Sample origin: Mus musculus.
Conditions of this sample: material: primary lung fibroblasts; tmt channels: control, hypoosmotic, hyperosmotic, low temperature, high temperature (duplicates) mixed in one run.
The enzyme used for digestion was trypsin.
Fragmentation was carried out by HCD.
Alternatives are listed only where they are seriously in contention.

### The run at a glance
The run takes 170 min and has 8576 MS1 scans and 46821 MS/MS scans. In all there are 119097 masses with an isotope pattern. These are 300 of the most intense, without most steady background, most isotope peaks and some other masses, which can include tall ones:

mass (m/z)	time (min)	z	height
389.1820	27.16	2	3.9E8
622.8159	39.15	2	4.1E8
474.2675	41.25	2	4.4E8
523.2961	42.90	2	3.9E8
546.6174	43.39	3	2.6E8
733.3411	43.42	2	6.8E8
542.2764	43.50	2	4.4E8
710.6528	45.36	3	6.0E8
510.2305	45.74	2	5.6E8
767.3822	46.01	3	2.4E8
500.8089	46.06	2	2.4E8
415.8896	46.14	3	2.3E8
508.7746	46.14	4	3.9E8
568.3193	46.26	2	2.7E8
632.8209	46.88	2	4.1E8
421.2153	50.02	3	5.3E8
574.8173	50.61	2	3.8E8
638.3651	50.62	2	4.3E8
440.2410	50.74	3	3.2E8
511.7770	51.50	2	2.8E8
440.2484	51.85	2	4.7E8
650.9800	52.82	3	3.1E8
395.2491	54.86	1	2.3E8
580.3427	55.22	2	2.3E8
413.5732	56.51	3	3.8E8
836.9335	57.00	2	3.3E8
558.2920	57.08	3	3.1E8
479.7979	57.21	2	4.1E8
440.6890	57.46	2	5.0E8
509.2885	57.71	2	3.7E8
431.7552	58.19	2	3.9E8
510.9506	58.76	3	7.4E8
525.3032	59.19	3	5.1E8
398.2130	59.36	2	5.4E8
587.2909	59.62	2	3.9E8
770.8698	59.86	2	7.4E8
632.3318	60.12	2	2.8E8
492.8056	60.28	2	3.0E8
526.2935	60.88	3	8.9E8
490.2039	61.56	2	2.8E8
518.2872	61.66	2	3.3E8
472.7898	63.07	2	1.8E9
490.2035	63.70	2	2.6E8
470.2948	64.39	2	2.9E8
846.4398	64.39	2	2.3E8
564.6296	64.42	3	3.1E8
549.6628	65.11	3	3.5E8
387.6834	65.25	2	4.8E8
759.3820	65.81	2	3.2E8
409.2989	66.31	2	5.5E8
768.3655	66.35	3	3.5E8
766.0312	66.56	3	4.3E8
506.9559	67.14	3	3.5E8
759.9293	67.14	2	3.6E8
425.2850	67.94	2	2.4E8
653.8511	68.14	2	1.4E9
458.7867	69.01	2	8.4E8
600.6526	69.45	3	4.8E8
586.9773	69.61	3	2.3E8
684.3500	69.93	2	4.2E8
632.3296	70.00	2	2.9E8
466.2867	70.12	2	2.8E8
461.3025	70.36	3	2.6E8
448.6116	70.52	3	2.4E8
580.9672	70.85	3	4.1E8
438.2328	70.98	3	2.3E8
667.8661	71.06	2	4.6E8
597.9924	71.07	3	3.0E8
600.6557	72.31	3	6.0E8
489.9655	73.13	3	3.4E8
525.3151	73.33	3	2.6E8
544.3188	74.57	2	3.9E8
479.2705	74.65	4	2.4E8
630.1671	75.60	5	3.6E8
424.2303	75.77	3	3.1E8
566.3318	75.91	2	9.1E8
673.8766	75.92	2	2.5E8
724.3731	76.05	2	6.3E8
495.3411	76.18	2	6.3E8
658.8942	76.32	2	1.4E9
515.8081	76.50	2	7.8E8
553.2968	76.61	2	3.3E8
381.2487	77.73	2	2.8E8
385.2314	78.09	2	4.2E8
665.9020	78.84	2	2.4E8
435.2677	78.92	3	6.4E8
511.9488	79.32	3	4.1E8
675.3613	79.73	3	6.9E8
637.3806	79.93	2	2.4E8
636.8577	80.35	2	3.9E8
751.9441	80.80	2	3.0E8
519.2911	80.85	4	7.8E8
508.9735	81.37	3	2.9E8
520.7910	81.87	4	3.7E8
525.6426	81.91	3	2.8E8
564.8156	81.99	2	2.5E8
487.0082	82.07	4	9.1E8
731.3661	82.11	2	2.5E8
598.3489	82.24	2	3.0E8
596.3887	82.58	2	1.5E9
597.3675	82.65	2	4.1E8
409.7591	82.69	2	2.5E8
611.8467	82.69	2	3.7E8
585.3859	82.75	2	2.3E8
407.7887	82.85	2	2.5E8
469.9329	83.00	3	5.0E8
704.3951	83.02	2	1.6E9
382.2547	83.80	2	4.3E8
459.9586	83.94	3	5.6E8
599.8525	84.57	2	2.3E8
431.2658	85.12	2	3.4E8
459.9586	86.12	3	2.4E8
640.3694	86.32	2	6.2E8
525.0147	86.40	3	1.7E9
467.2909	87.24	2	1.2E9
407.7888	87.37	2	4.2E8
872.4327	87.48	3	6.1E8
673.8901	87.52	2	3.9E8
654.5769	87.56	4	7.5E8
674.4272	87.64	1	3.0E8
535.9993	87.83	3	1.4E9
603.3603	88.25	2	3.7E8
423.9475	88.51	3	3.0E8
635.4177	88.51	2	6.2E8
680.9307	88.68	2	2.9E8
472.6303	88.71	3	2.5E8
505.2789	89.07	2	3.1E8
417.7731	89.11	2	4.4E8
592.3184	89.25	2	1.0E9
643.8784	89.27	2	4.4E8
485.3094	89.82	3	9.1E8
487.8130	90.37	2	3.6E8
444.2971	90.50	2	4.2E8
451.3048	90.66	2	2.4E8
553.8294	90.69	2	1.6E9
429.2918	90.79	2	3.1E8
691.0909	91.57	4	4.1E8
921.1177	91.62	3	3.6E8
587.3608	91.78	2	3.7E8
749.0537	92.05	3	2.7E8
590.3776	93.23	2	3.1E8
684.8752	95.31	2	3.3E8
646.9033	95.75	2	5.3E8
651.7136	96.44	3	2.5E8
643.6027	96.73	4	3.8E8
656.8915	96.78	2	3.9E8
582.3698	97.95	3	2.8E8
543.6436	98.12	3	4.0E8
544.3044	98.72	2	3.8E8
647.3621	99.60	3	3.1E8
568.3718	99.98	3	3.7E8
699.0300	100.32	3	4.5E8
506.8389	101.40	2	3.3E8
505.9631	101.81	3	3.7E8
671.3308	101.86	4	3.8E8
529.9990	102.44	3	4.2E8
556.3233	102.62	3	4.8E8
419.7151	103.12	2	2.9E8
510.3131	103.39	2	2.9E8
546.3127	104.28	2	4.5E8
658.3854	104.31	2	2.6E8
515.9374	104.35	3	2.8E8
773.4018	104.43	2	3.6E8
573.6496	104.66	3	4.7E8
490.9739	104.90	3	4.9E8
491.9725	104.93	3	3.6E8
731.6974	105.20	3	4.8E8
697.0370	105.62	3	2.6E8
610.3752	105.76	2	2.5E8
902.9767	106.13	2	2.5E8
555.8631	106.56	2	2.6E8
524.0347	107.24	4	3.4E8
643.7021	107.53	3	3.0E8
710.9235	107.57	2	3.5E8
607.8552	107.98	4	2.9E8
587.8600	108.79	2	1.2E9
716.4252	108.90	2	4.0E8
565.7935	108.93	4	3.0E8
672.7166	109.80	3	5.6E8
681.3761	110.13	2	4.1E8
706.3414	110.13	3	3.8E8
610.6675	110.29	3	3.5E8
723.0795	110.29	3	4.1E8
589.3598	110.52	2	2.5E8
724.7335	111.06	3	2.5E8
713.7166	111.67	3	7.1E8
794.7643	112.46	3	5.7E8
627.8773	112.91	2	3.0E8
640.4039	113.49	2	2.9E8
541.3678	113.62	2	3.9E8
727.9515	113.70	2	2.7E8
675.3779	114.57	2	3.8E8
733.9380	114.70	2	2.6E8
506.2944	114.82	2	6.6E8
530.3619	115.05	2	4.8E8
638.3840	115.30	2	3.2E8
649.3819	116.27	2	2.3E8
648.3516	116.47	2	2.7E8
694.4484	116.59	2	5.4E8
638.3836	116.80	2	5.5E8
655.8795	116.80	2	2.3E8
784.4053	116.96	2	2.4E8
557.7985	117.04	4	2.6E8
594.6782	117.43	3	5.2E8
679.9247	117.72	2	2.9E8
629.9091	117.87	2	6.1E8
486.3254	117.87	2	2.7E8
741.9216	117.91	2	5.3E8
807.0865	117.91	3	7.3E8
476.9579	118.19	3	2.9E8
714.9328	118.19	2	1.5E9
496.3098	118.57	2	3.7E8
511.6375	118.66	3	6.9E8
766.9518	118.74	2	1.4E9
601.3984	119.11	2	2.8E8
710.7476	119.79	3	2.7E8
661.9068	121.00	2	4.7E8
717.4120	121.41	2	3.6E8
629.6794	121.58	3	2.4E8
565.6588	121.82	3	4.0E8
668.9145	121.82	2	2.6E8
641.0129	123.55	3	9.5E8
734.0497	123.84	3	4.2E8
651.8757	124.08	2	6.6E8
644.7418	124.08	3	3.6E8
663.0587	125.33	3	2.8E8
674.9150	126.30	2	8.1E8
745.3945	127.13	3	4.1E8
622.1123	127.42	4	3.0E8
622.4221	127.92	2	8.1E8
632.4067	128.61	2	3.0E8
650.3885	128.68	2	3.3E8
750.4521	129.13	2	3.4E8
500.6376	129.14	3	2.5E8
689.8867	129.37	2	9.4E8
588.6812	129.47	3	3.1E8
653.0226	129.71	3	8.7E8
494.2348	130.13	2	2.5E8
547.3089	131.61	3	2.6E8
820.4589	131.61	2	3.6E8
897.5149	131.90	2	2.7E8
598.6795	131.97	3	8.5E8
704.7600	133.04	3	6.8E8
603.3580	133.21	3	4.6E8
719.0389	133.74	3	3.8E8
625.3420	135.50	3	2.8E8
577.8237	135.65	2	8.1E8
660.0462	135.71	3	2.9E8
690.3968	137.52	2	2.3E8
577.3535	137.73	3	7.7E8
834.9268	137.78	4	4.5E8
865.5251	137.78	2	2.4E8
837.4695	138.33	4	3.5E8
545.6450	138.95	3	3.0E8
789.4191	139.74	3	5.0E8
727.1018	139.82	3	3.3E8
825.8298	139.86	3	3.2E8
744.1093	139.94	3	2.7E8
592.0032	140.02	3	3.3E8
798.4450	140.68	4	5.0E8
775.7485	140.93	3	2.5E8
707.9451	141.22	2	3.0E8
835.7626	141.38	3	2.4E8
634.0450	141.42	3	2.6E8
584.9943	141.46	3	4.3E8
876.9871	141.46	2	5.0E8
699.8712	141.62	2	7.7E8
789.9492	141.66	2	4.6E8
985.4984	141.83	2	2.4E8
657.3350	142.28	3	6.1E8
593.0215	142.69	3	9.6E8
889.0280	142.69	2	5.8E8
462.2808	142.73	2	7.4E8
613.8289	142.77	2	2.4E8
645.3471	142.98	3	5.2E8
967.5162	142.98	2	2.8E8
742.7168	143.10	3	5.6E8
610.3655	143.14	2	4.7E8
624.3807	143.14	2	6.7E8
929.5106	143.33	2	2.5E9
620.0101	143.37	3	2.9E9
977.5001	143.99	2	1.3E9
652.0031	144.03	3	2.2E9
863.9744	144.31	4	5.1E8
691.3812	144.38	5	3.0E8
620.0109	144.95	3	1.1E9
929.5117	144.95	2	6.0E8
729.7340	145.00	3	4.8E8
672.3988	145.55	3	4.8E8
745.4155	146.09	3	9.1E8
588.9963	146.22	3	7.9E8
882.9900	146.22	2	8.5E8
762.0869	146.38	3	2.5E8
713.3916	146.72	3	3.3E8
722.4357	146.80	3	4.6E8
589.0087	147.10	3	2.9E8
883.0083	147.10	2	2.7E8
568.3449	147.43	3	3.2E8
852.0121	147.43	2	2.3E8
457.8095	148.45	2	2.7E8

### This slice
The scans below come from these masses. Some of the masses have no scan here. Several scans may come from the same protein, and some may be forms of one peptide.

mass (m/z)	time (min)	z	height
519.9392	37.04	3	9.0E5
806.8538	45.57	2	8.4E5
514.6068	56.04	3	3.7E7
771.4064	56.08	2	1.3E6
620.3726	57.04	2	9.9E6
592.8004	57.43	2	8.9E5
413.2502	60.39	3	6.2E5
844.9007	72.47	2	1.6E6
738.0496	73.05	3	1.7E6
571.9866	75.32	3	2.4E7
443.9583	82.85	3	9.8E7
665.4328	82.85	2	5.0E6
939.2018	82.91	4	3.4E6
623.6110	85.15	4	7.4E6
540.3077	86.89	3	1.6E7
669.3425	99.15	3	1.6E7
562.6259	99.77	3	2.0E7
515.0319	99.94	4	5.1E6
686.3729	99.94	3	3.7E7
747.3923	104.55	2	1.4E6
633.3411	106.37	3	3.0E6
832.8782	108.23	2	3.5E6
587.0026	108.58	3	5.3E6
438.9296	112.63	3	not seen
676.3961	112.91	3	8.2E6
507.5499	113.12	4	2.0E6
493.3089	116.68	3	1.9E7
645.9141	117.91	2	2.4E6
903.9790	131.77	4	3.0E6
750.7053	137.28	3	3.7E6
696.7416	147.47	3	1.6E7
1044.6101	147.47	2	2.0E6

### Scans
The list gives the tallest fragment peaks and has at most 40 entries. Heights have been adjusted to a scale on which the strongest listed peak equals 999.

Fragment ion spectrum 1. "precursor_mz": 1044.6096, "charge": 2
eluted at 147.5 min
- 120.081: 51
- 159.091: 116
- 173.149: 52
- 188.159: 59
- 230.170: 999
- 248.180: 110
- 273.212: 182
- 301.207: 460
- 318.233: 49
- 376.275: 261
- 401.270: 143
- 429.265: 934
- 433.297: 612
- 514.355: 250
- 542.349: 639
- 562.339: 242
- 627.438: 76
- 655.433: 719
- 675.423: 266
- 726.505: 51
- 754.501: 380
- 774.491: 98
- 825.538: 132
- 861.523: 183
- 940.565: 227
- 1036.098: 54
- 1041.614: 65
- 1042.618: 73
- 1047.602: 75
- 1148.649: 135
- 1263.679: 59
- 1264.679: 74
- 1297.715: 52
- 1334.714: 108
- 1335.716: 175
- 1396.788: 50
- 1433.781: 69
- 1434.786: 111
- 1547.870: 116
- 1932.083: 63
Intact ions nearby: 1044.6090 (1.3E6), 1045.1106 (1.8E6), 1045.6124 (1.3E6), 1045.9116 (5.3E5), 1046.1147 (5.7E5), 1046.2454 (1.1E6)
Ranking:
1) [TMT6plex]-AQILVADTWSVLEGK[TMT6plex] - 99%
Source protein: Queuosine 5'-phosphate N-glycosylase/hydrolase (QNG1, G3X8U3)
Peak assignments: 159.09 (Imm-W); 230.17 (cleaved tag); 273.21 (a(1)); 301.21 (b(1)); 376.28 (y(1)); 401.27 (a(2)); 429.27 (b(2)); 433.30 (y(2)); 514.36 (a(3)); 542.35 (b(3)); 562.34 (y(3)); 627.44 (a(4)); 655.43 (b(4)); 675.42 (y(4)); 726.51 (a(5)); 754.50 (b(5)); 774.49 (y(5)); 825.54 (b(6)); 861.52 (y(6)); 940.57 (b(7)); 1036.10 (precursor-NH3²⁺); 1041.61 (b(8)); 1042.62 (b(8) isotope); 1047.60 (y(7)); 1148.65 (y(8)); 1263.68 (y(9)); 1264.68 (y(9) isotope); 1334.71 (y(10)); 1335.72 (y(10) isotope); 1433.78 (y(11)); 1434.79 (y(11) isotope)

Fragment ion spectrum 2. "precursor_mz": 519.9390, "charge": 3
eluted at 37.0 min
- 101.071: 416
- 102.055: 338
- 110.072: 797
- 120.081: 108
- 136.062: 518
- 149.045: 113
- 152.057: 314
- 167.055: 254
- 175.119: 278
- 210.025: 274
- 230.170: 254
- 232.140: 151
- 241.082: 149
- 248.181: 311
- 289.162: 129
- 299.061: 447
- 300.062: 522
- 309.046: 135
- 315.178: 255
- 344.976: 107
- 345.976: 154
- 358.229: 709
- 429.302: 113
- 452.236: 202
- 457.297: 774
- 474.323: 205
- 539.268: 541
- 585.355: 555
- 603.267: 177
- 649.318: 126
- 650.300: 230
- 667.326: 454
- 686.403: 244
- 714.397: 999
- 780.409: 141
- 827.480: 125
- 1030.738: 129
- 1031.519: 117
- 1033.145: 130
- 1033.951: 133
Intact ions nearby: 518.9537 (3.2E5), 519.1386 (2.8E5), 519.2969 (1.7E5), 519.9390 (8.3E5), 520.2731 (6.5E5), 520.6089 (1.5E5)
Ranking:
1) [TMT6plex]-QVQEIQSHM[Oxidation]GR - 99%
Source protein: Golgi SNAP receptor complex member 2 (Gosr2, O35166)
Peak assignments: 101.07 (Imm-Q); 102.06 (Imm-E); 110.07 (Imm-H); 175.12 (y(1)); 230.17 (cleaved tag); 232.14 (y(2)); 315.18 (y(3)-CH4SO); 358.23 (b(1)); 429.30 (a(2)); 452.24 (y(4)-CH4SO); 457.30 (b(2)); 539.27 (y(5)-CH4SO); 585.36 (b(3)); 603.27 (y(5)); 667.33 (y(6)-CH4SO); 686.40 (a(4)); 714.40 (b(4)); 780.41 (y(7)-CH4SO); 827.48 (b(5))

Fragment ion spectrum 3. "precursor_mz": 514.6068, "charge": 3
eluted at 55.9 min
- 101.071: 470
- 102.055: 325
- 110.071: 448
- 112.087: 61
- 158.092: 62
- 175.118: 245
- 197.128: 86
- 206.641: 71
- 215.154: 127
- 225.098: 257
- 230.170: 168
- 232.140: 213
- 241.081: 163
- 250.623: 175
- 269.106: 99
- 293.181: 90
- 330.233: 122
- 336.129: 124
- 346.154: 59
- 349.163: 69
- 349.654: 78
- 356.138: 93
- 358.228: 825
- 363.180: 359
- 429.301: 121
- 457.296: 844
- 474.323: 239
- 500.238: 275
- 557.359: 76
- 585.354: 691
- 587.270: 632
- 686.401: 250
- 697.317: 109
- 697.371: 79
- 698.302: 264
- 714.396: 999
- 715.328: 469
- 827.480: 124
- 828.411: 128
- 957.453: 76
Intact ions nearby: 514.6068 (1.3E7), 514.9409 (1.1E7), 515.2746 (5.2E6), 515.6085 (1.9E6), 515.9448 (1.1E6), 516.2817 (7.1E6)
Against scan 2, the neutral mass is about 16.00 Da lighter. Recurring here: that scan's b(1), b(2), b(3), b(4), b(5), y(1) and y(2). Moved by the same mass: scan 2's y(5) to 587.27.
Ranking:
1) [TMT6plex]-QVQEIQSHMGR - 99%
Source protein: Golgi SNAP receptor complex member 2 (Gosr2, O35166)
Peak assignments: 101.07 (Imm-Q); 102.06 (Imm-E); 110.07 (Imm-H); 112.09 (Imm-R-NH3); 158.09 (y(1)-NH3); 175.12 (y(1)); 225.10 (internal SH); 230.17 (cleaved tag); 232.14 (y(2)); 250.62 (y(4)²⁺); 269.11 (internal HM); 330.23 (a(1)); 346.15 (y(3)-NH3); 349.16 (y(6)-H2O²⁺); 349.65 (y(6)-NH3²⁺); 356.14 (internal SHM); 358.23 (b(1)); 363.18 (y(3)); 429.30 (a(2)); 457.30 (b(2)); 500.24 (y(4)); 557.36 (a(3)); 585.35 (b(3)); 587.27 (y(5)); 686.40 (a(4)); 697.32 (y(6)-H2O); 697.37 (b(4)-NH3); 698.30 (y(6)-NH3); 714.40 (b(4)); 715.33 (y(6)); 827.48 (b(5)); 828.41 (y(7)); 957.45 (y(8))

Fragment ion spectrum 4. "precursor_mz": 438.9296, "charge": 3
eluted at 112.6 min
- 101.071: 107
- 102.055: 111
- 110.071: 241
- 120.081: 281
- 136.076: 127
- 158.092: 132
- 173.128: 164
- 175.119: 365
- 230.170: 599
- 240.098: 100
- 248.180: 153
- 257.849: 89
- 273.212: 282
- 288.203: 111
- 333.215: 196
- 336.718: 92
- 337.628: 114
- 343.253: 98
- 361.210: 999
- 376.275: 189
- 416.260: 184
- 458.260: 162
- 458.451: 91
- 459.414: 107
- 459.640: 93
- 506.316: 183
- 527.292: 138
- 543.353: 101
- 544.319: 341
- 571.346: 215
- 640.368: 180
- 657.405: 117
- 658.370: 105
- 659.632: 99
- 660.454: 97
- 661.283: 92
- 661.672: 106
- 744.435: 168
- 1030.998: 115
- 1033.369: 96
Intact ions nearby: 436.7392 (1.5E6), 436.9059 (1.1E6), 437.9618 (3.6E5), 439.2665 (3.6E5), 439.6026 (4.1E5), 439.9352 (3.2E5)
Ranking:
1) [TMT6plex]-MPISLQQIR - 99%
Source protein: Protein polybromo-1 (Pbrm1, Q8BSQ9)
Peak assignments: 101.07 (Imm-Q); 158.09 (y(1)-NH3); 175.12 (y(1)); 230.17 (cleaved tag); 288.20 (y(2)); 333.22 (a(1)); 361.21 (b(1)); 416.26 (y(3)); 458.26 (b(2)); 527.29 (y(4)-NH3); 543.35 (a(3)); 544.32 (y(4)); 571.35 (b(3)); 640.37 (b(4)-H2O); 657.41 (y(5)); 744.44 (y(6))

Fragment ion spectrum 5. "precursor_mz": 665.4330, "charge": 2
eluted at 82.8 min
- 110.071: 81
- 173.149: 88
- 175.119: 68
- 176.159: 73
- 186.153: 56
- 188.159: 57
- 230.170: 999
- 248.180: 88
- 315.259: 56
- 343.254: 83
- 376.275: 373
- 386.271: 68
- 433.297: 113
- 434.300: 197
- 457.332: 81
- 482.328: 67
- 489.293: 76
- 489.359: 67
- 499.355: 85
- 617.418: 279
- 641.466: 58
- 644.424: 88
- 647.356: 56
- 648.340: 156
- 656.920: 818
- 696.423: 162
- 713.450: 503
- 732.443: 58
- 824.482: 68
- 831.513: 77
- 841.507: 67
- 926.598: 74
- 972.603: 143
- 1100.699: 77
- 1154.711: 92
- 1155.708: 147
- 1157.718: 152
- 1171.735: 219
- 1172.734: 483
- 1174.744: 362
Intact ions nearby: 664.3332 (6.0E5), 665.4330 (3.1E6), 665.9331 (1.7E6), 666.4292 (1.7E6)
Ranking:
1) [TMT6plex]-LRVDQLK[TMT6plex] - 99%
Source protein: Golgi SNAP receptor complex member 2 (Gosr2, O35166)
Peak assignments: 230.17 (cleaved tag); 315.26 (a(1)); 343.25 (b(1)); 376.28 (y(1)); 482.33 (b(2)-NH3); 489.36 (y(2)); 499.36 (b(2)); 617.42 (y(3)); 656.92 (precursor-NH3²⁺); 696.42 (b(4)-NH3); 713.45 (b(4)); 732.44 (y(4)); 824.48 (b(5)-NH3); 831.51 (y(5)); 841.51 (b(5))

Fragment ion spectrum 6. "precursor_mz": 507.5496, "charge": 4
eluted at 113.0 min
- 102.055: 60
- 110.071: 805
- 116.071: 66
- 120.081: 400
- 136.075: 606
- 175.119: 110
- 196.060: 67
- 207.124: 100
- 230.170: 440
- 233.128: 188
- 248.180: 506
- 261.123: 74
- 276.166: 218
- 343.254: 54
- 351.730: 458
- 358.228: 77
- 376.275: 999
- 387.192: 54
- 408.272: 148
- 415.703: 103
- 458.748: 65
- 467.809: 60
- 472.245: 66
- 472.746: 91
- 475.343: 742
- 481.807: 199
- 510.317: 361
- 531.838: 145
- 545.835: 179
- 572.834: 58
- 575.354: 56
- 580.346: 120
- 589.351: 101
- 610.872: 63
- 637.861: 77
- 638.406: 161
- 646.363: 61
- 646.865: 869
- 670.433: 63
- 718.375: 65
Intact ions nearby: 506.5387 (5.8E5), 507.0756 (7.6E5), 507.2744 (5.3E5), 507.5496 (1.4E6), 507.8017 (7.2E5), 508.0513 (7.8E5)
Ranking:
1) [TMT6plex]-K[TMT6plex]DIFGASDPYVK[TMT6plex] - 99%
Source protein: E3 ubiquitin-protein ligase NEDD4-like (Nedd4l, Q8CFI0)
Peak assignments: 120.08 (Imm-F); 136.08 (Imm-Y); 230.17 (cleaved tag); 233.13 (internal PY-CO); 261.12 (internal PY); 351.73 (b(2)²⁺); 376.28 (y(1)); 408.27 (b(3)²⁺); 475.34 (y(2)); 481.81 (b(4)²⁺); 510.32 (b(5)²⁺); 545.84 (b(6)²⁺); 580.35 (b(7)-H2O²⁺); 589.35 (b(7)²⁺); 637.86 (b(8)-H2O²⁺); 638.41 (y(3)); 646.87 (b(8)²⁺)

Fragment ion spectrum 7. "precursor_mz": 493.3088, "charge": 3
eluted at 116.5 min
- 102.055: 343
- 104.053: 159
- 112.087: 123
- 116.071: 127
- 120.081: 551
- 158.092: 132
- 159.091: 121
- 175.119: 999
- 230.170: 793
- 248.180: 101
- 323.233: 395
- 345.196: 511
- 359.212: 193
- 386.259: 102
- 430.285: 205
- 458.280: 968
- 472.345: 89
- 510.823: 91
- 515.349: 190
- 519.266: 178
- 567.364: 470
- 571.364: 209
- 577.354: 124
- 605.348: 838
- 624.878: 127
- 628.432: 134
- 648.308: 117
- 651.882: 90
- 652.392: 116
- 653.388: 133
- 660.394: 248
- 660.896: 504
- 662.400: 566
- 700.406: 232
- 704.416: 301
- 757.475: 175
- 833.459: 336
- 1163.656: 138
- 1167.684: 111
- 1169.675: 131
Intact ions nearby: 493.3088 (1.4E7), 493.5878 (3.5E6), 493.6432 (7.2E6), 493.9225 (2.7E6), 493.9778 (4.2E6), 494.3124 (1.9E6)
Ranking:
1) [TMT6plex]-DLFVELK[TMT6plex]R - 99%
Source protein: Glypican-4 (Gpc4, P51655)
Peak assignments: 102.06 (Imm-E); 112.09 (Imm-R-NH3); 120.08 (Imm-F); 158.09 (y(1)-NH3); 175.12 (y(1)); 230.17 (cleaved tag); 323.23 (y(3)²⁺); 345.20 (b(1)); 430.29 (a(2)); 458.28 (b(2)); 510.82 (y(6)²⁺); 515.35 (y(2)-NH3); 567.36 (y(7)²⁺); 577.35 (a(3)); 605.35 (b(3)); 628.43 (y(3)-NH3); 704.42 (b(4)); 757.48 (y(4)-NH3); 833.46 (b(5))
Likely interfering peptide: [TMT6plex]-EVLEMESAWR/3 at m/z 493.59, with 519.27 (y(4)); 571.36 (b(3)); 648.31 (y(5)); 700.41 (b(4))

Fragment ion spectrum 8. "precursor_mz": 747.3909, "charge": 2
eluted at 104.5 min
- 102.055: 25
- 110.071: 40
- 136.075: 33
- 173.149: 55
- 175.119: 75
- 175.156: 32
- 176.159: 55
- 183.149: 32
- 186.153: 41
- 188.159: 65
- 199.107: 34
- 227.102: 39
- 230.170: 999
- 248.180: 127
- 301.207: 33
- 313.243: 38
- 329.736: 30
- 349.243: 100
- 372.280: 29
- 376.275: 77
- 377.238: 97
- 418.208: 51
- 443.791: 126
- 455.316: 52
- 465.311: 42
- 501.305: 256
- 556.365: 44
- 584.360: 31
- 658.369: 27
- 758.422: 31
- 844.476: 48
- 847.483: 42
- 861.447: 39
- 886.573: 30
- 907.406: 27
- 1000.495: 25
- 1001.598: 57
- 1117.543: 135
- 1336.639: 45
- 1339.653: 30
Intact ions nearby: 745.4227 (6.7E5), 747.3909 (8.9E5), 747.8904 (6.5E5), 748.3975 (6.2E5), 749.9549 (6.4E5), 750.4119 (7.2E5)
Ranking:
1) [TMT6plex]-FPIC[Carbamidomethyl]NPTPYR - 90%
Source protein: Nitric oxide-associated protein 1 (Noa1, Q9JJG9)
Peak assignments: 136.08 (Imm-Y); 175.12 (y(1)); 230.17 (cleaved tag); 349.24 (a(1)); 377.24 (b(1)); 418.21 (y(3)-NH3); 861.45 (b(5)); 907.41 (y(7)); 1117.54 (y(9))

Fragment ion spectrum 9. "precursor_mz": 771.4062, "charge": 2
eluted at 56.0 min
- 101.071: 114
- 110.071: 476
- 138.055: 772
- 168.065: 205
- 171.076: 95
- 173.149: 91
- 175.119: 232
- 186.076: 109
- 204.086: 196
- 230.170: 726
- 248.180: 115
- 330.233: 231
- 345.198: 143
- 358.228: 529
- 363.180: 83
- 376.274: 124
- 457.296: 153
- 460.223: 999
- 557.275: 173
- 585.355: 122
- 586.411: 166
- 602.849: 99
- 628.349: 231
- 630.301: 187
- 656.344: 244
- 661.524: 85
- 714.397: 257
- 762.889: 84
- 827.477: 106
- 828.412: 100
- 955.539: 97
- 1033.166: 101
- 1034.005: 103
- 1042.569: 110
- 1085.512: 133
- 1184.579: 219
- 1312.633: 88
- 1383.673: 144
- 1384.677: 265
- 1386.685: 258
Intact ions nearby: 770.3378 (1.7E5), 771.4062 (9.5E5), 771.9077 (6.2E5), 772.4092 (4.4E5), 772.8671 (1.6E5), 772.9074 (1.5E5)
Same neutral mass as scan 3, in a different charge state and at about the same time. The peaks in common include scan 3's b(1), b(2), b(3), b(4), b(5), y(1), y(3) and y(7).
Ranking:
1) [TMT6plex]-QVQEIQSHMGR - 99%
Source protein: Golgi SNAP receptor complex member 2 (Gosr2, O35166)
Peak assignments: 101.07 (Imm-Q); 110.07 (Imm-H); 175.12 (y(1)); 230.17 (cleaved tag); 330.23 (a(1)); 358.23 (b(1)); 363.18 (y(3)); 457.30 (b(2)); 585.36 (b(3)); 714.40 (b(4)); 762.89 (precursor-NH3²⁺); 827.48 (b(5)); 828.41 (y(7)); 955.54 (b(6)); 1042.57 (b(7)); 1085.51 (y(9)); 1184.58 (y(10))

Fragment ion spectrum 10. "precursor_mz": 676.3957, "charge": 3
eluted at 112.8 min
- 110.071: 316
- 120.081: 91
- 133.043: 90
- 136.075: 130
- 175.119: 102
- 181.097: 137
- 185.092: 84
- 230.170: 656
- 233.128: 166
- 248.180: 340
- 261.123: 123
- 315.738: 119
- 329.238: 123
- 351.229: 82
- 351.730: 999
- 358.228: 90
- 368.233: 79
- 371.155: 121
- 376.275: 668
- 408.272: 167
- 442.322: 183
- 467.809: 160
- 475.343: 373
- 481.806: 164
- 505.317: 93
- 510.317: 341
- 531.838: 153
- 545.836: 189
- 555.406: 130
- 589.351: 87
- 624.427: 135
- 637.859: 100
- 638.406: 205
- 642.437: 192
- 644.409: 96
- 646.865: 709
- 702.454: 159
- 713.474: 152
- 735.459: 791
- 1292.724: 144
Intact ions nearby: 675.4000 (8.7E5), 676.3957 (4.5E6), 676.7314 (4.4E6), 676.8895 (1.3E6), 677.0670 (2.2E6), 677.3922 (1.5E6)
The same neutral mass as scan 6, in a different charge state and at about the same time. The peaks in common include scan 6's b(4)²⁺, b(5)²⁺, b(6)²⁺, b(7)²⁺, b(8)²⁺, y(1), y(2) and y(3).
Ranking:
1) [TMT6plex]-K[TMT6plex]DIFGASDPYVK[TMT6plex] - 99%
Source protein: E3 ubiquitin-protein ligase NEDD4-like (Nedd4l, Q8CFI0)
Peak assignments: 120.08 (Imm-F); 136.08 (Imm-Y); 230.17 (cleaved tag); 233.13 (internal PY-CO); 261.12 (internal PY); 351.73 (b(2)²⁺); 368.23 (y(4)²⁺); 371.16 (internal ASDP); 376.28 (y(1)); 408.27 (b(3)²⁺); 475.34 (y(2)); 481.81 (b(4)²⁺); 510.32 (b(5)²⁺); 545.84 (b(6)²⁺); 589.35 (b(7)²⁺); 637.86 (b(8)-H2O²⁺); 638.41 (y(3)); 646.87 (b(8)²⁺); 702.45 (b(2)); 735.46 (y(4)); 1292.72 (b(8))

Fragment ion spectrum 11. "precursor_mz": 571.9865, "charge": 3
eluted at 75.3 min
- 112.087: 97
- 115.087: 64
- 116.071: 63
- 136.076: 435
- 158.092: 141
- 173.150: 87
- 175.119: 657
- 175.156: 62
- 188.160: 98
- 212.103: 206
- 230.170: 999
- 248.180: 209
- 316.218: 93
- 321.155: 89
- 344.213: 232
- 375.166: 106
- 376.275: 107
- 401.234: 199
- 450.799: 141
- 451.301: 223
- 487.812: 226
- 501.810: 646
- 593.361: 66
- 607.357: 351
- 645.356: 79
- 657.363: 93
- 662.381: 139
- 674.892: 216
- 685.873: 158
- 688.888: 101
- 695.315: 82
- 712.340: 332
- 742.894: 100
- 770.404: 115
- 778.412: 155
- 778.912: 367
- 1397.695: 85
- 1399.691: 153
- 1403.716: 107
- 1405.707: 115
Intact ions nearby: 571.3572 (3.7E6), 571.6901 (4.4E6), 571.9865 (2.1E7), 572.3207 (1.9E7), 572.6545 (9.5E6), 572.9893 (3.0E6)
Ranking:
1) [TMT6plex]-NGPFK[TMT6plex]PNYYR - 99%
Source protein: Putative adenosylhomocysteinase 3 (Ahcyl2, Q68FL4) (or a close relative)
Peak assignments: 112.09 (Imm-R-NH3); 136.08 (Imm-Y); 158.09 (y(1)-NH3); 175.12 (y(1)); 212.10 (internal PN); 230.17 (cleaved tag); 316.22 (a(1)); 321.16 (y(2)-NH3); 344.21 (b(1)); 375.17 (internal PNY); 401.23 (b(2)); 501.81 (b(5)²⁺); 607.36 (b(7)²⁺); 645.36 (b(4)); 657.36 (y(8)²⁺); 685.87 (y(9)²⁺); 688.89 (b(8)²⁺); 695.32 (y(5)-NH3); 712.34 (y(5))

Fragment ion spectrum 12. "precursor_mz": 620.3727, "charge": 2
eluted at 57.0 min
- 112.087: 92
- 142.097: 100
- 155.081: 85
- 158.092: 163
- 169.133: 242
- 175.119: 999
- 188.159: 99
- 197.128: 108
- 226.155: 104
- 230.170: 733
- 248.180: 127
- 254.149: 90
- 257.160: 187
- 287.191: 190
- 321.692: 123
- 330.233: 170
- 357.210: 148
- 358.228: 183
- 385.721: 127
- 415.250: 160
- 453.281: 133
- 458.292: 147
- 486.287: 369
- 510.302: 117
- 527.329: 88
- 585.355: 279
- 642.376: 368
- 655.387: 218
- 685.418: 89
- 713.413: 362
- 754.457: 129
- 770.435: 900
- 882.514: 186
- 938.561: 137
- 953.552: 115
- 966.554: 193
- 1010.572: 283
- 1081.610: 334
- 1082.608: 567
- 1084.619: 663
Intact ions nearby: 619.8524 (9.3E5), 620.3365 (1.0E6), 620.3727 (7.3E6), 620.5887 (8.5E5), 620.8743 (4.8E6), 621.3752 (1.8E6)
Ranking:
1) [TMT6plex]-GAGAVGAGPVVR - 99%
Source protein: Insulin-like growth factor-binding protein 3 (Igfbp3, P47878)
Peak assignments: 112.09 (Imm-R-NH3); 155.08 (internal GP); 158.09 (y(1)-NH3); 169.13 (internal PV-CO); 175.12 (y(1)); 197.13 (internal PV); 230.17 (cleaved tag); 254.15 (internal GPV); 257.16 (y(2)-NH3); 287.19 (b(1)); 330.23 (a(2)); 358.23 (b(2)); 415.25 (b(3)); 453.28 (y(4)-NH3); 458.29 (a(4)); 486.29 (b(4)); 510.30 (y(5)-NH3); 527.33 (y(5)); 585.36 (b(5)); 642.38 (b(6)); 655.39 (y(7)); 685.42 (a(7)); 713.41 (b(7)); 754.46 (y(8)); 770.44 (b(8)); 882.51 (y(10)); 938.56 (a(10)); 953.55 (y(11)); 966.55 (b(10))

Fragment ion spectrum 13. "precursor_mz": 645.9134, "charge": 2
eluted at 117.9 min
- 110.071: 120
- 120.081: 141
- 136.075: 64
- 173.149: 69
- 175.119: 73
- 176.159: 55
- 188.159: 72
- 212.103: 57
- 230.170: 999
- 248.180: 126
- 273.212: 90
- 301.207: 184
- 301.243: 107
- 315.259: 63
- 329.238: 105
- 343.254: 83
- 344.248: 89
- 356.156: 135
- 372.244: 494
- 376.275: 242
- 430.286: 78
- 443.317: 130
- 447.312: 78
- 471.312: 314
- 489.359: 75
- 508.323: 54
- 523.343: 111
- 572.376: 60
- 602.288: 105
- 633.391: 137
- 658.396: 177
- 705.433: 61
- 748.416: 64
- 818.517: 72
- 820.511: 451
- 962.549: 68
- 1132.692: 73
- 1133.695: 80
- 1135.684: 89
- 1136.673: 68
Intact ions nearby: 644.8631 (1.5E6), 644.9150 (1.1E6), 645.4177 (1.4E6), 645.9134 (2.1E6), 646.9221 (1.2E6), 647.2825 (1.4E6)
Ranking:
1) [TMT6plex]-LQPSIFK[TMT6plex] - 35%
2) something unlisted - 65%
Peak assignments: 120.08 (Imm-F); 230.17 (cleaved tag); 315.26 (a(1)); 343.25 (b(1)); 376.28 (y(1)); 443.32 (a(2)); 471.31 (b(2)); 523.34 (y(2)); 820.51 (y(5))

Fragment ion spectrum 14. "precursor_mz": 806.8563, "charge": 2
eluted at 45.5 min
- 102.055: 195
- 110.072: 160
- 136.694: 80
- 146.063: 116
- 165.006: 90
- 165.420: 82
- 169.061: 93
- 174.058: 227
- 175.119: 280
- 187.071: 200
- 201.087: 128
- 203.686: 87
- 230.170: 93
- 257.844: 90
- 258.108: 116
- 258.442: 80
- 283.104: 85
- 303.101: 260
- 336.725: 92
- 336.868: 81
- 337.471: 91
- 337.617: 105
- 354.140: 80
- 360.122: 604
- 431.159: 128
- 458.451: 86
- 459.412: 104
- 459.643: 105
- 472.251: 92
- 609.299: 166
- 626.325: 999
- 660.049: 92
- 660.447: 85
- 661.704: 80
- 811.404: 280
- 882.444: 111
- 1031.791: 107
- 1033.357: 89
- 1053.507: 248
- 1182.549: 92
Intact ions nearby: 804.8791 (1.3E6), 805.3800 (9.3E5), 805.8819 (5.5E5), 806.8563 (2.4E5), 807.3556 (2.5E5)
Ranking:
1) [Acetyl]-MEGAEGNAGQPGPAER - 99%
Source protein: FERM domain-containing protein 8 (Frmd8, Q3UFK8)
Peak assignments: 102.06 (Imm-E); 146.06 (a(1)); 169.06 (internal EG-H2O); 174.06 (b(1)); 175.12 (y(1)); 187.07 (internal EG); 201.09 (internal AE); 258.11 (internal EGA); 303.10 (b(2)); 360.12 (b(3)); 431.16 (b(4)); 472.25 (y(4)); 609.30 (y(6)-NH3); 626.33 (y(6)); 811.40 (y(8)); 882.44 (y(9)); 1053.51 (y(11)); 1182.55 (y(12))

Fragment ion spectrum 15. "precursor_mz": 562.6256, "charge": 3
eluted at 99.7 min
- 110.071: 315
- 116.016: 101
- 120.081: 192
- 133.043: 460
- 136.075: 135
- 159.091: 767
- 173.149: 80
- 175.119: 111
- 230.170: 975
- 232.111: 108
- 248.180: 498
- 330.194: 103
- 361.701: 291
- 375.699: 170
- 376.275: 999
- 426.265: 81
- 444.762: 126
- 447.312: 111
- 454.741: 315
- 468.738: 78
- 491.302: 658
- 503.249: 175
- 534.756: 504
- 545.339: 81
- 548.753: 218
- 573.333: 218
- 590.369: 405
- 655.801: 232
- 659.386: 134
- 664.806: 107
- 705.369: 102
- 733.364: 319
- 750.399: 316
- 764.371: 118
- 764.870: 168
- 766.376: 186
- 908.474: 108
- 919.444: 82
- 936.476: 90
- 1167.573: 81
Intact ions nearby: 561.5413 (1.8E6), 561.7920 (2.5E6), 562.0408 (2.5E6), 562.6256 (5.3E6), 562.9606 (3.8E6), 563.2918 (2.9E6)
Ranking:
1) [TMT6plex]-RGFC[Carbamidomethyl]WC[Carbamidomethyl]VDK[TMT6plex] - 99%
Source protein: Insulin-like growth factor-binding protein 3 (Igfbp3, P47878)
Peak assignments: 120.08 (Imm-F); 133.04 (Imm-C(cam)); 159.09 (Imm-W); 230.17 (cleaved tag); 375.70 (b(4)²⁺); 376.28 (y(1)); 426.27 (b(2)-NH3); 468.74 (b(5)²⁺); 491.30 (y(2)); 548.75 (b(6)²⁺); 573.33 (b(3)-NH3); 655.80 (b(8)²⁺); 733.36 (b(4)-NH3); 908.47 (a(5)); 919.44 (b(5)-NH3); 936.48 (b(5))

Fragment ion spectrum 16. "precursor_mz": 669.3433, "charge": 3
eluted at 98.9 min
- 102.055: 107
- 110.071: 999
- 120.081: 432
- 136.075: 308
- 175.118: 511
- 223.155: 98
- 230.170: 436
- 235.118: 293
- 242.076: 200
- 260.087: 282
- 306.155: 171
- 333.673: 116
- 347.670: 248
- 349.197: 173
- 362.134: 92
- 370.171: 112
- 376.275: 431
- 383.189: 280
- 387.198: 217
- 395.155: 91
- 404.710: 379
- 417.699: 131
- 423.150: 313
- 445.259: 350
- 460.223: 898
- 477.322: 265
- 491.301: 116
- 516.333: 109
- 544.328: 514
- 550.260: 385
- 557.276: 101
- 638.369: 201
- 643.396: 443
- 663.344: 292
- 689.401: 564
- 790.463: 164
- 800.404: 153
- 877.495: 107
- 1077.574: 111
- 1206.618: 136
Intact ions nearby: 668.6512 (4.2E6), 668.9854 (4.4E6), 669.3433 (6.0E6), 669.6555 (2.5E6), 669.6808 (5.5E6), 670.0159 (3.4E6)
Ranking:
1) [TMT6plex]-SQVVFSAEEHIYPDR - 99%
Source protein: Procollagen-lysine,2-oxoglutarate 5-dioxygenase 1 (Plod1, Q9R0E2)
Peak assignments: 102.06 (Imm-E); 110.07 (Imm-H); 120.08 (Imm-F); 136.08 (Imm-Y); 175.12 (y(1)); 230.17 (cleaved tag); 370.17 (y(3)-NH3); 387.20 (y(3)); 445.26 (b(2)); 516.33 (a(3)); 544.33 (b(3)); 550.26 (y(4)); 643.40 (b(4)); 663.34 (y(5)); 790.46 (b(5)); 800.40 (y(6)); 877.50 (b(6)); 1077.57 (b(8)); 1206.62 (b(9))

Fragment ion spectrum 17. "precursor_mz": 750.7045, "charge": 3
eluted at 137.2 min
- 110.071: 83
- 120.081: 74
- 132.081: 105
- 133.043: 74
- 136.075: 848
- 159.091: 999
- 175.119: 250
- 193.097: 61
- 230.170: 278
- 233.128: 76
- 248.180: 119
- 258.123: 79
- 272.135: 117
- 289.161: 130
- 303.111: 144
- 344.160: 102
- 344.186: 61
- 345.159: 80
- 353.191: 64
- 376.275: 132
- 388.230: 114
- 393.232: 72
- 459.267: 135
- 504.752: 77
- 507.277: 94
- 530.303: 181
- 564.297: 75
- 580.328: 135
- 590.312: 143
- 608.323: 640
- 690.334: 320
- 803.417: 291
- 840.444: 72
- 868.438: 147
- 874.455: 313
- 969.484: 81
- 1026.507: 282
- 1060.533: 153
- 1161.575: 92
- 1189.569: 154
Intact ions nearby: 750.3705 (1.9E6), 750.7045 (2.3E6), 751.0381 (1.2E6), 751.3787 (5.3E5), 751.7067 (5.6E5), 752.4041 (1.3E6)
Ranking:
1) [TMT6plex]-YGGTPYTGYWALC[Carbamidomethyl]AAVNR at M+1 - 99%
Source protein: Queuosine 5'-phosphate N-glycosylase/hydrolase (QNG1, G3X8U3)
Peak assignments: 133.04 (Imm-C(cam)); 136.08 (Imm-Y); 159.09 (Imm-W); 175.12 (y(1)); 230.17 (cleaved tag); 258.12 (internal WA); 272.14 (y(2)-NH3); 289.16 (y(2)); 303.11 (internal C[Carbamidomethyl]AA); 345.16 (internal ALC[Carbamidomethyl]); 388.23 (y(3)); 393.23 (b(1)); 459.27 (y(4)); 507.28 (b(3)); 530.30 (y(5)); 580.33 (a(4)); 590.31 (b(4)-H2O); 608.32 (b(4)); 690.33 (y(6)); 803.42 (y(7)); 840.44 (a(6)); 868.44 (b(6)); 874.46 (y(8)); 969.48 (b(7)); 1026.51 (b(8)); 1060.53 (y(9)); 1161.58 (a(9)); 1189.57 (b(9))

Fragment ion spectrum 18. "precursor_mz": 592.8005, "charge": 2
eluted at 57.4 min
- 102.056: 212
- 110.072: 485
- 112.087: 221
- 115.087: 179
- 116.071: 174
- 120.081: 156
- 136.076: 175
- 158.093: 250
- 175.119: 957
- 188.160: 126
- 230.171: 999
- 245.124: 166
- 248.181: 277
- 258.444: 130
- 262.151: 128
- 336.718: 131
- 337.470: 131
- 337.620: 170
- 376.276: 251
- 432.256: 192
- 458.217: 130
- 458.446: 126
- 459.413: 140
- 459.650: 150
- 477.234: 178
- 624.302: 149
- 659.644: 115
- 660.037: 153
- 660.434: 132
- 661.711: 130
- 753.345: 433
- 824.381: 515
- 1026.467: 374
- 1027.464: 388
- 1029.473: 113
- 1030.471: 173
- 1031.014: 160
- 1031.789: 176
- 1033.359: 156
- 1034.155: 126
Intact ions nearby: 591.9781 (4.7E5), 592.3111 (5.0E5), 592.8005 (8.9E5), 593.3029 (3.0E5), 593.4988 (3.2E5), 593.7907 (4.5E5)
Ranking:
1) [TMT6plex]-SC[Carbamidomethyl]FEAVSR - 99%
Source protein: Calcium-activated chloride channel regulator 3A-1 (Clca3a1, Q9QX15)
Peak assignments: 102.06 (Imm-E); 112.09 (Imm-R-NH3); 120.08 (Imm-F); 158.09 (y(1)-NH3); 175.12 (y(1)); 230.17 (cleaved tag); 245.12 (y(2)-NH3); 262.15 (y(2)); 432.26 (y(4)); 477.23 (b(2)); 624.30 (b(3)); 753.35 (b(4)); 824.38 (b(5))

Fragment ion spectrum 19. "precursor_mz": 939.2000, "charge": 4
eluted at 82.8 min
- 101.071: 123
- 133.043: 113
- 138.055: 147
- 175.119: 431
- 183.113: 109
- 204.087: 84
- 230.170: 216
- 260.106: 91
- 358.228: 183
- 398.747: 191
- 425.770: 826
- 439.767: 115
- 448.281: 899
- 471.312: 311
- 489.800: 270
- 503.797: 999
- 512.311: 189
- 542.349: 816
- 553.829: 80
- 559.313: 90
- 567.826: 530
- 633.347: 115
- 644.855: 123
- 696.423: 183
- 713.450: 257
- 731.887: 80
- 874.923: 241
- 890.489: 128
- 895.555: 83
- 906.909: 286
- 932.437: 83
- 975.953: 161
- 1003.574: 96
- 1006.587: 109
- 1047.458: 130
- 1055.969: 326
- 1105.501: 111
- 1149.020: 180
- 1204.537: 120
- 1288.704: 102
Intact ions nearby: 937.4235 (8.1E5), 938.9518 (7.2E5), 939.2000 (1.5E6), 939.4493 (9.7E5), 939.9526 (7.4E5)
Ranking:
1) [TMT6plex]-QLAPGM[Oxidation]VQQMQSVC[Carbamidomethyl]SDC[Carbamidomethyl]NGEGEVINEK[TMT6plex]DR - 70%
2) [TMT6plex]-QLAPGMVQQM[Oxidation]QSVC[Carbamidomethyl]SDC[Carbamidomethyl]NGEGEVINEK[TMT6plex]DR - 30%
The fragments leave the site open.
Source protein: DnaJ homolog subfamily A member 2 (Dnaja2, Q9QYJ0)
Peak assignments (top candidate): 101.07 (Imm-Q); 133.04 (Imm-C(cam)); 175.12 (y(1)); 230.17 (cleaved tag); 358.23 (b(1)); 471.31 (b(2)); 542.35 (b(3)); 644.86 (y(9)²⁺); 696.42 (b(5)); 874.92 (y(13)²⁺); 890.49 (y(5)); 932.44 (y(14)²⁺); 975.95 (y(15)²⁺); 1003.57 (y(6)); 1006.59 (b(8)-CH4SO); 1047.46 (y(16)-NH3²⁺); 1055.97 (y(16)²⁺); 1105.50 (y(17)²⁺); 1149.02 (y(18)²⁺); 1204.54 (y(19)-NH3²⁺); 1288.70 (y(9))

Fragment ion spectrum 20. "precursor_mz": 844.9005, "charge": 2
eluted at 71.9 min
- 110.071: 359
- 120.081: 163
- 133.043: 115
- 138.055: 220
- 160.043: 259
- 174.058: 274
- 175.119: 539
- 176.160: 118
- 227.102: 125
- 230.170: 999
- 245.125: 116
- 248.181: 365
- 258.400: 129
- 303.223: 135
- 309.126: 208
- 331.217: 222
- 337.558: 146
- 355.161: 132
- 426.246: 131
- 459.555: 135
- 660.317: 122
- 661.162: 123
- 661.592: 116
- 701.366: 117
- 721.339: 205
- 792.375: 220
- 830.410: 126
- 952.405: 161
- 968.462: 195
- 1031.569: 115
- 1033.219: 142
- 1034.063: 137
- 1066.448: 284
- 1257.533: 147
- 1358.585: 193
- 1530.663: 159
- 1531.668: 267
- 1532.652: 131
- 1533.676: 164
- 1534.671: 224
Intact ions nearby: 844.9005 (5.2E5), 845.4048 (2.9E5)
Ranking:
1) [TMT6plex]-TTC[Carbamidomethyl]EAC[Carbamidomethyl]NITFSR - 99%
Source protein: Zinc finger protein ZFPM2 (Zfpm2, Q8CCH7)
Peak assignments: 120.08 (Imm-F); 133.04 (Imm-C(cam)); 175.12 (y(1)); 230.17 (cleaved tag); 245.13 (y(2)-NH3); 303.22 (a(1)); 331.22 (b(1)); 721.34 (b(4)); 792.38 (b(5)); 952.41 (b(6)); 968.46 (y(8)); 1066.45 (b(7)); 1257.53 (y(10)); 1358.59 (y(11))

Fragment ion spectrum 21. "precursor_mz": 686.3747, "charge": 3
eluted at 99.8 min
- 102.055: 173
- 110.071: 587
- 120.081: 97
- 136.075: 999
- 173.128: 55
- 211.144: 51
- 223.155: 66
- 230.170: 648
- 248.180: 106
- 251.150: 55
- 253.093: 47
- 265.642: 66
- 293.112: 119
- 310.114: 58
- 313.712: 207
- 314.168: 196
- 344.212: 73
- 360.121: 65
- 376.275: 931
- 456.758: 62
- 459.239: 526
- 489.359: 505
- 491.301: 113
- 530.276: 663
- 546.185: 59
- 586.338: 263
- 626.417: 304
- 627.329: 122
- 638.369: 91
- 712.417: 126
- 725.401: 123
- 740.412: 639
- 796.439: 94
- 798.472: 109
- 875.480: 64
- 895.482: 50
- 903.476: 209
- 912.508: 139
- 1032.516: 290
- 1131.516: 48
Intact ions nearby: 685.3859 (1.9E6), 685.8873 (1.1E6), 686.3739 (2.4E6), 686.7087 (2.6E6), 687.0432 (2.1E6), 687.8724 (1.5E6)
Ranking:
1) [TMT6plex]-NDAPLYEINGDHLK[TMT6plex] - 99%
Source protein: Glypican-4 (Gpc4, P51655)
Peak assignments: 102.06 (Imm-E); 110.07 (Imm-H); 136.08 (Imm-Y); 211.14 (internal PL); 223.16 (internal HL-CO); 230.17 (cleaved tag); 251.15 (internal HL); 253.09 (internal DH); 293.11 (internal YE); 310.11 (internal GDH); 313.71 (y(3)²⁺); 344.21 (b(1)); 376.28 (y(1)); 456.76 (y(6)²⁺); 459.24 (b(2)); 489.36 (y(2)); 530.28 (b(3)); 626.42 (y(3)); 627.33 (b(4)); 712.42 (a(5)); 740.41 (b(5)); 798.47 (y(5)); 875.48 (a(6)); 895.48 (y(6)-NH3); 903.48 (b(6)); 912.51 (y(6)); 1032.52 (b(7))

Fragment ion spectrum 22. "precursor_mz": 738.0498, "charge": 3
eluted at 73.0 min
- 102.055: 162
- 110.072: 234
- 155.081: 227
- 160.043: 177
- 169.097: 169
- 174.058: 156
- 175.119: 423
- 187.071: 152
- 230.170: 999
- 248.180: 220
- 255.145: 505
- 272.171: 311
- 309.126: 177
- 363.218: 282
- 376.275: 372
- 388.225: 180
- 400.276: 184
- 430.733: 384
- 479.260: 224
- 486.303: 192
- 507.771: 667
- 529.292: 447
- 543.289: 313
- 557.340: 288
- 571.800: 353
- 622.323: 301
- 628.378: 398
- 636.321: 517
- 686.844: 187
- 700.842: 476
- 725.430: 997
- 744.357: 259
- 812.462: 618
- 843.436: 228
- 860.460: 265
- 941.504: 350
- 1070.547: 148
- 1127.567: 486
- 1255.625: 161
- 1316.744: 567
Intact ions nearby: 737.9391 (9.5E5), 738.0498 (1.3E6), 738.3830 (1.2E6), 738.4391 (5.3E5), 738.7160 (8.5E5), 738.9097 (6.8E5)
Ranking:
1) [TMT6plex]-RGLC[Carbamidomethyl]SGPGAGEESPAATLPR - 99%
Source protein: Membrane-associated progesterone receptor component 2 (Pgrmc2, Q80UU9)
Peak assignments: 102.06 (Imm-E); 155.08 (internal GP); 169.10 (internal PA); 175.12 (y(1)); 187.07 (internal GE); 230.17 (cleaved tag); 255.15 (y(2)-NH3); 272.17 (y(2)); 363.22 (y(7)²⁺); 430.73 (b(6)²⁺); 479.26 (b(7)²⁺); 486.30 (y(4)); 507.77 (b(8)²⁺); 543.29 (b(9)²⁺); 557.34 (y(5)); 571.80 (b(10)²⁺); 628.38 (y(6)); 636.32 (b(11)²⁺); 700.84 (b(12)²⁺); 725.43 (y(7)); 744.36 (b(13)²⁺); 812.46 (y(8)); 843.44 (b(6)-NH3); 860.46 (b(6)); 941.50 (y(9)); 1070.55 (y(10)); 1127.57 (y(11)); 1255.63 (y(13))

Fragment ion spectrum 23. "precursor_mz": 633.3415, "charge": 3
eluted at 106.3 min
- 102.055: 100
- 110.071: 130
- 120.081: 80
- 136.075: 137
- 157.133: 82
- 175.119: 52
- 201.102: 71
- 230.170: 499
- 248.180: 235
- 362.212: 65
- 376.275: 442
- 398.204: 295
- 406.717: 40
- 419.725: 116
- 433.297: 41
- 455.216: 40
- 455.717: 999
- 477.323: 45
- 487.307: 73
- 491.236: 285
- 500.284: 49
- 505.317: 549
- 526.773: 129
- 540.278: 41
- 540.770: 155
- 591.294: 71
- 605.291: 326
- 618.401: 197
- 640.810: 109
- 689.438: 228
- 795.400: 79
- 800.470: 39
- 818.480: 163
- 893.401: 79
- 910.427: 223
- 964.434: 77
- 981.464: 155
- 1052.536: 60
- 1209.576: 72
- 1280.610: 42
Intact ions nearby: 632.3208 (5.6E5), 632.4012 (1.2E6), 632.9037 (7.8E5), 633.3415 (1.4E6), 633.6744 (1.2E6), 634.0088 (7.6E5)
Ranking:
1) [TMT6plex]-RMYDDAVEAIEK[TMT6plex] - 99%
Source protein: Mannosyl-oligosaccharide 1,2-alpha-mannosidase IB (Man1a2, P39098)
Peak assignments: 102.06 (Imm-E); 136.08 (Imm-Y); 230.17 (cleaved tag); 376.28 (y(1)); 398.20 (b(4)²⁺); 455.72 (b(5)²⁺); 487.31 (y(2)-H2O); 491.24 (b(6)²⁺); 500.28 (b(2)-NH3); 505.32 (y(2)); 540.77 (b(7)²⁺); 605.29 (b(8)²⁺); 618.40 (y(3)); 640.81 (b(9)²⁺); 689.44 (y(4)); 795.40 (b(4)); 800.47 (y(5)-H2O); 818.48 (y(5)); 893.40 (b(5)-NH3); 910.43 (b(5)); 964.43 (b(6)-NH3); 981.46 (b(6)); 1209.58 (b(8)); 1280.61 (b(9))

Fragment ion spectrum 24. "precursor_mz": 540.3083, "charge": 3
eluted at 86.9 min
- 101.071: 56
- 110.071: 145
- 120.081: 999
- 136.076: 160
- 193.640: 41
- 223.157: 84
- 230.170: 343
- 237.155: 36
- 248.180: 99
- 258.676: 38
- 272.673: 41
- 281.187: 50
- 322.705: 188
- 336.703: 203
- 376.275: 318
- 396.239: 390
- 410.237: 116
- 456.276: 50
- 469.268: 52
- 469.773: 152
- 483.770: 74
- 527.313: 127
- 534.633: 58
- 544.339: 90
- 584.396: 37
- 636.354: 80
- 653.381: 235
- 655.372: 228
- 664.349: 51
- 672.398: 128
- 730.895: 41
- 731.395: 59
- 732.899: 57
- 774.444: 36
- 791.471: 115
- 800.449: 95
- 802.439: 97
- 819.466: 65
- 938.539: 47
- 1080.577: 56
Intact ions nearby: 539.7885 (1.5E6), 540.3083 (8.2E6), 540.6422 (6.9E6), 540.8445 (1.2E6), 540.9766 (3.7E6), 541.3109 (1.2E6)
Ranking:
1) [TMT6plex]-RSAQFFNYK[TMT6plex] - 99%
Source protein: Procollagen-lysine,2-oxoglutarate 5-dioxygenase 1 (Plod1, Q9R0E2)
Peak assignments: 101.07 (Imm-Q); 120.08 (Imm-F); 136.08 (Imm-Y); 193.64 (b(1)²⁺); 230.17 (cleaved tag); 237.16 (b(2)²⁺); 272.67 (b(3)²⁺); 336.70 (b(4)²⁺); 376.28 (y(1)); 410.24 (b(5)²⁺); 456.28 (b(2)-NH3); 483.77 (b(6)²⁺); 527.31 (b(3)-NH3); 534.63 (precursor-NH3³⁺); 544.34 (b(3)); 636.35 (y(3)-NH3); 653.38 (y(3)); 655.37 (b(4)-NH3); 672.40 (b(4)); 791.47 (a(5)); 800.45 (y(4)); 802.44 (b(5)-NH3); 819.47 (b(5)); 1080.58 (b(7))

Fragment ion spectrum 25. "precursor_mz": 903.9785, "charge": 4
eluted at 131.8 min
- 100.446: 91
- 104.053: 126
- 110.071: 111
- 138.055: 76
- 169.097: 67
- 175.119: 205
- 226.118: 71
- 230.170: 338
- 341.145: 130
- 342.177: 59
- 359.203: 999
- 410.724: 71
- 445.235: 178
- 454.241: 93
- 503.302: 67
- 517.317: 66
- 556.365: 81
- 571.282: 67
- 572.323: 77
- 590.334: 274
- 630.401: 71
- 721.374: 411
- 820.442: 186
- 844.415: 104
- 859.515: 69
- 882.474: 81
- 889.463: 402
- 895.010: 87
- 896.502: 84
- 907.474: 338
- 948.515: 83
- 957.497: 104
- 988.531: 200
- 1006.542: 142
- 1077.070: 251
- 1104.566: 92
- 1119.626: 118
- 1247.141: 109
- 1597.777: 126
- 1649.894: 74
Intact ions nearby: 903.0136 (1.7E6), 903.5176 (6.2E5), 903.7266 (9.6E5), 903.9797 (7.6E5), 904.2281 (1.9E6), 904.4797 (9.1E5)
Ranking:
1) [TMT6plex]-TTASMVSVLPQDPTK[TMT6plex]PC[Carbamidomethyl]VHFLTATPDPSR at M+1 - 99%
Source protein: Secernin-2 (Scrn2, Q8VCA8)
Peak assignments: 104.05 (Imm-M); 110.07 (Imm-H); 175.12 (y(1)); 226.12 (internal PQ); 230.17 (cleaved tag); 341.15 (internal PQD); 342.18 (y(3)-NH3); 359.20 (y(3)); 503.30 (b(3)); 556.37 (internal PTK[TMT6plex]); 571.28 (y(5)); 572.32 (b(4)-H2O); 590.33 (b(4)); 721.37 (b(5)); 820.44 (b(6)); 844.42 (y(8)); 889.46 (b(7)-H2O); 896.50 (internal PQDPTK[TMT6plex]); 907.47 (b(7)); 957.50 (y(9)); 988.53 (b(8)-H2O); 1006.54 (b(8)); 1077.07 (y(17)²⁺); 1104.57 (y(10)); 1119.63 (b(9)); 1247.14 (y(20)²⁺); 1597.78 (y(14))

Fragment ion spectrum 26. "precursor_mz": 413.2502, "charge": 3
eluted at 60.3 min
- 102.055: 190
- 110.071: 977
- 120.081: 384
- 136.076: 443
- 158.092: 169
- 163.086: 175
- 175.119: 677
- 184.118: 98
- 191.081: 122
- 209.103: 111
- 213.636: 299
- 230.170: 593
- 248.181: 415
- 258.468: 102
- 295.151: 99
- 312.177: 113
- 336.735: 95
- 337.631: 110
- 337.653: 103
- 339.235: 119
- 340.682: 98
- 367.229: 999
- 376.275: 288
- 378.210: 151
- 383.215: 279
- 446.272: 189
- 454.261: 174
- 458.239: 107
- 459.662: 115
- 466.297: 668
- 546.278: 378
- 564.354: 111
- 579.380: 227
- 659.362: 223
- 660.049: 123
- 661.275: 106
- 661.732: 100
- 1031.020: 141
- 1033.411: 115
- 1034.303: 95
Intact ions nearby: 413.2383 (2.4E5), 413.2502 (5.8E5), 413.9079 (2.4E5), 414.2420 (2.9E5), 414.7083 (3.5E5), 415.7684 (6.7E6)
Ranking:
1) [TMT6plex]-HVLLYAHR - 99%
Source protein: Galectin-8 (Lgals8, Q9JL15)
Peak assignments: 110.07 (Imm-H); 136.08 (Imm-Y); 158.09 (y(1)-NH3); 175.12 (y(1)); 184.12 (b(1)²⁺); 209.10 (internal AH); 230.17 (cleaved tag); 295.15 (y(2)-NH3); 312.18 (y(2)); 339.24 (a(1)); 367.23 (b(1)); 378.21 (y(6)-NH3²⁺); 383.22 (y(3)); 466.30 (b(2)); 546.28 (y(4)); 579.38 (b(3)); 659.36 (y(5))

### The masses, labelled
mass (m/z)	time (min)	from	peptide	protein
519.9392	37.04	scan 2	[TMT6plex]-QVQEIQSHM[Oxidation]GR	Gosr2
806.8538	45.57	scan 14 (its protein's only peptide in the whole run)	[Acetyl]-MEGAEGNAGQPGPAER	Frmd8 (rests on one peptide)
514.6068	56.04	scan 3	[TMT6plex]-QVQEIQSHMGR	Gosr2
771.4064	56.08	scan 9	[TMT6plex]-QVQEIQSHMGR	Gosr2
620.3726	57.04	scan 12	[TMT6plex]-GAGAVGAGPVVR	Igfbp3
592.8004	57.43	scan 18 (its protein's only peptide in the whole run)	[TMT6plex]-SC[Carbamidomethyl]FEAVSR	Clca3a1 (rests on one peptide)
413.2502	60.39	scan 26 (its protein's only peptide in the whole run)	[TMT6plex]-HVLLYAHR	Lgals8 (rests on one peptide)
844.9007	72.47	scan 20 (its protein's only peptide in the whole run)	[TMT6plex]-TTC[Carbamidomethyl]EAC[Carbamidomethyl]NITFSR	Zfpm2 (rests on one peptide)
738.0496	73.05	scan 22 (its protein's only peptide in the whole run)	[TMT6plex]-RGLC[Carbamidomethyl]SGPGAGEESPAATLPR	Pgrmc2 (rests on one peptide)
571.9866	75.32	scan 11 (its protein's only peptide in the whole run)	[TMT6plex]-NGPFK[TMT6plex]PNYYR	Ahcyl2 (or a close relative) (rests on one peptide)
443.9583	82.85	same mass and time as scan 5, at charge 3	[TMT6plex]-LRVDQLK[TMT6plex]	Gosr2
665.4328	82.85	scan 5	[TMT6plex]-LRVDQLK[TMT6plex]	Gosr2
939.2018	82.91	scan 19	[TMT6plex]-QLAPGM[Oxidation]VQQMQSVC[Carbamidomethyl]SDC[Carbamidomethyl]NGEGEVINEK[TMT6plex]DR (site uncertain)	Dnaja2
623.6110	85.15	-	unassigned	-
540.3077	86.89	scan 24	[TMT6plex]-RSAQFFNYK[TMT6plex]	Plod1
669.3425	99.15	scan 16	[TMT6plex]-SQVVFSAEEHIYPDR	Plod1
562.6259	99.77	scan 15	[TMT6plex]-RGFC[Carbamidomethyl]WC[Carbamidomethyl]VDK[TMT6plex]	Igfbp3
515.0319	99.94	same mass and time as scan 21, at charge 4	[TMT6plex]-NDAPLYEINGDHLK[TMT6plex]	Gpc4
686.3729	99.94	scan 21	[TMT6plex]-NDAPLYEINGDHLK[TMT6plex]	Gpc4
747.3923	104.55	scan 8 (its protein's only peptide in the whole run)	[TMT6plex]-FPIC[Carbamidomethyl]NPTPYR	Noa1 (rests on one peptide)
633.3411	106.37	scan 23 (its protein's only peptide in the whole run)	[TMT6plex]-RMYDDAVEAIEK[TMT6plex]	Man1a2 (rests on one peptide)
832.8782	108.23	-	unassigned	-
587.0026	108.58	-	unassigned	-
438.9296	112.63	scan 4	[TMT6plex]-MPISLQQIR	Pbrm1
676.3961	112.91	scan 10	[TMT6plex]-K[TMT6plex]DIFGASDPYVK[TMT6plex]	Nedd4l
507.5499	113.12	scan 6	[TMT6plex]-K[TMT6plex]DIFGASDPYVK[TMT6plex]	Nedd4l
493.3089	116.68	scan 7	[TMT6plex]-DLFVELK[TMT6plex]R	Gpc4
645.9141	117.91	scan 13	[TMT6plex]-LQPSIFK[TMT6plex] (only a guess)	-
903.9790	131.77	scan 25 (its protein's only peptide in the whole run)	[TMT6plex]-TTASMVSVLPQDPTK[TMT6plex]PC[Carbamidomethyl]VHFLTATPDPSR at M+1	Scrn2 (rests on one peptide)
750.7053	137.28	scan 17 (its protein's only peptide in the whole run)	[TMT6plex]-YGGTPYTGYWALC[Carbamidomethyl]AAVNR at M+1	QNG1 (rests on one peptide)
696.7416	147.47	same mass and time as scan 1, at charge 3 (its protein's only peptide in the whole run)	[TMT6plex]-AQILVADTWSVLEGK[TMT6plex]	QNG1 (rests on one peptide)
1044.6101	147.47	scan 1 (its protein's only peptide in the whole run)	[TMT6plex]-AQILVADTWSVLEGK[TMT6plex]	QNG1 (rests on one peptide)

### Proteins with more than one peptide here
- Scans 1 and 17: 2 peptides of Queuosine 5'-phosphate N-glycosylase/hydrolase (QNG1, G3X8U3). These scans cover residues 89-106 and 207-221 of its 338 residues.
- Scans 2, 3, 5 and 9: 2 peptides of Golgi SNAP receptor complex member 2 (Gosr2, O35166). These scans cover residues 11-21 and 68-74 of its 212 residues.
- Scans 7 and 21: 2 peptides of Glypican-4 (Gpc4, P51655). These scans cover residues 45-58 and 141-148 of its 557 residues.
- Scans 12 and 15: 2 peptides of Insulin-like growth factor-binding protein 3 (Igfbp3, P47878). These scans cover residues 28-39 and 260-268 of its 292 residues.
- Scans 16 and 24: 2 peptides of Procollagen-lysine,2-oxoglutarate 5-dioxygenase 1 (Plod1, Q9R0E2). These scans cover residues 46-54 and 123-137 of its 728 residues.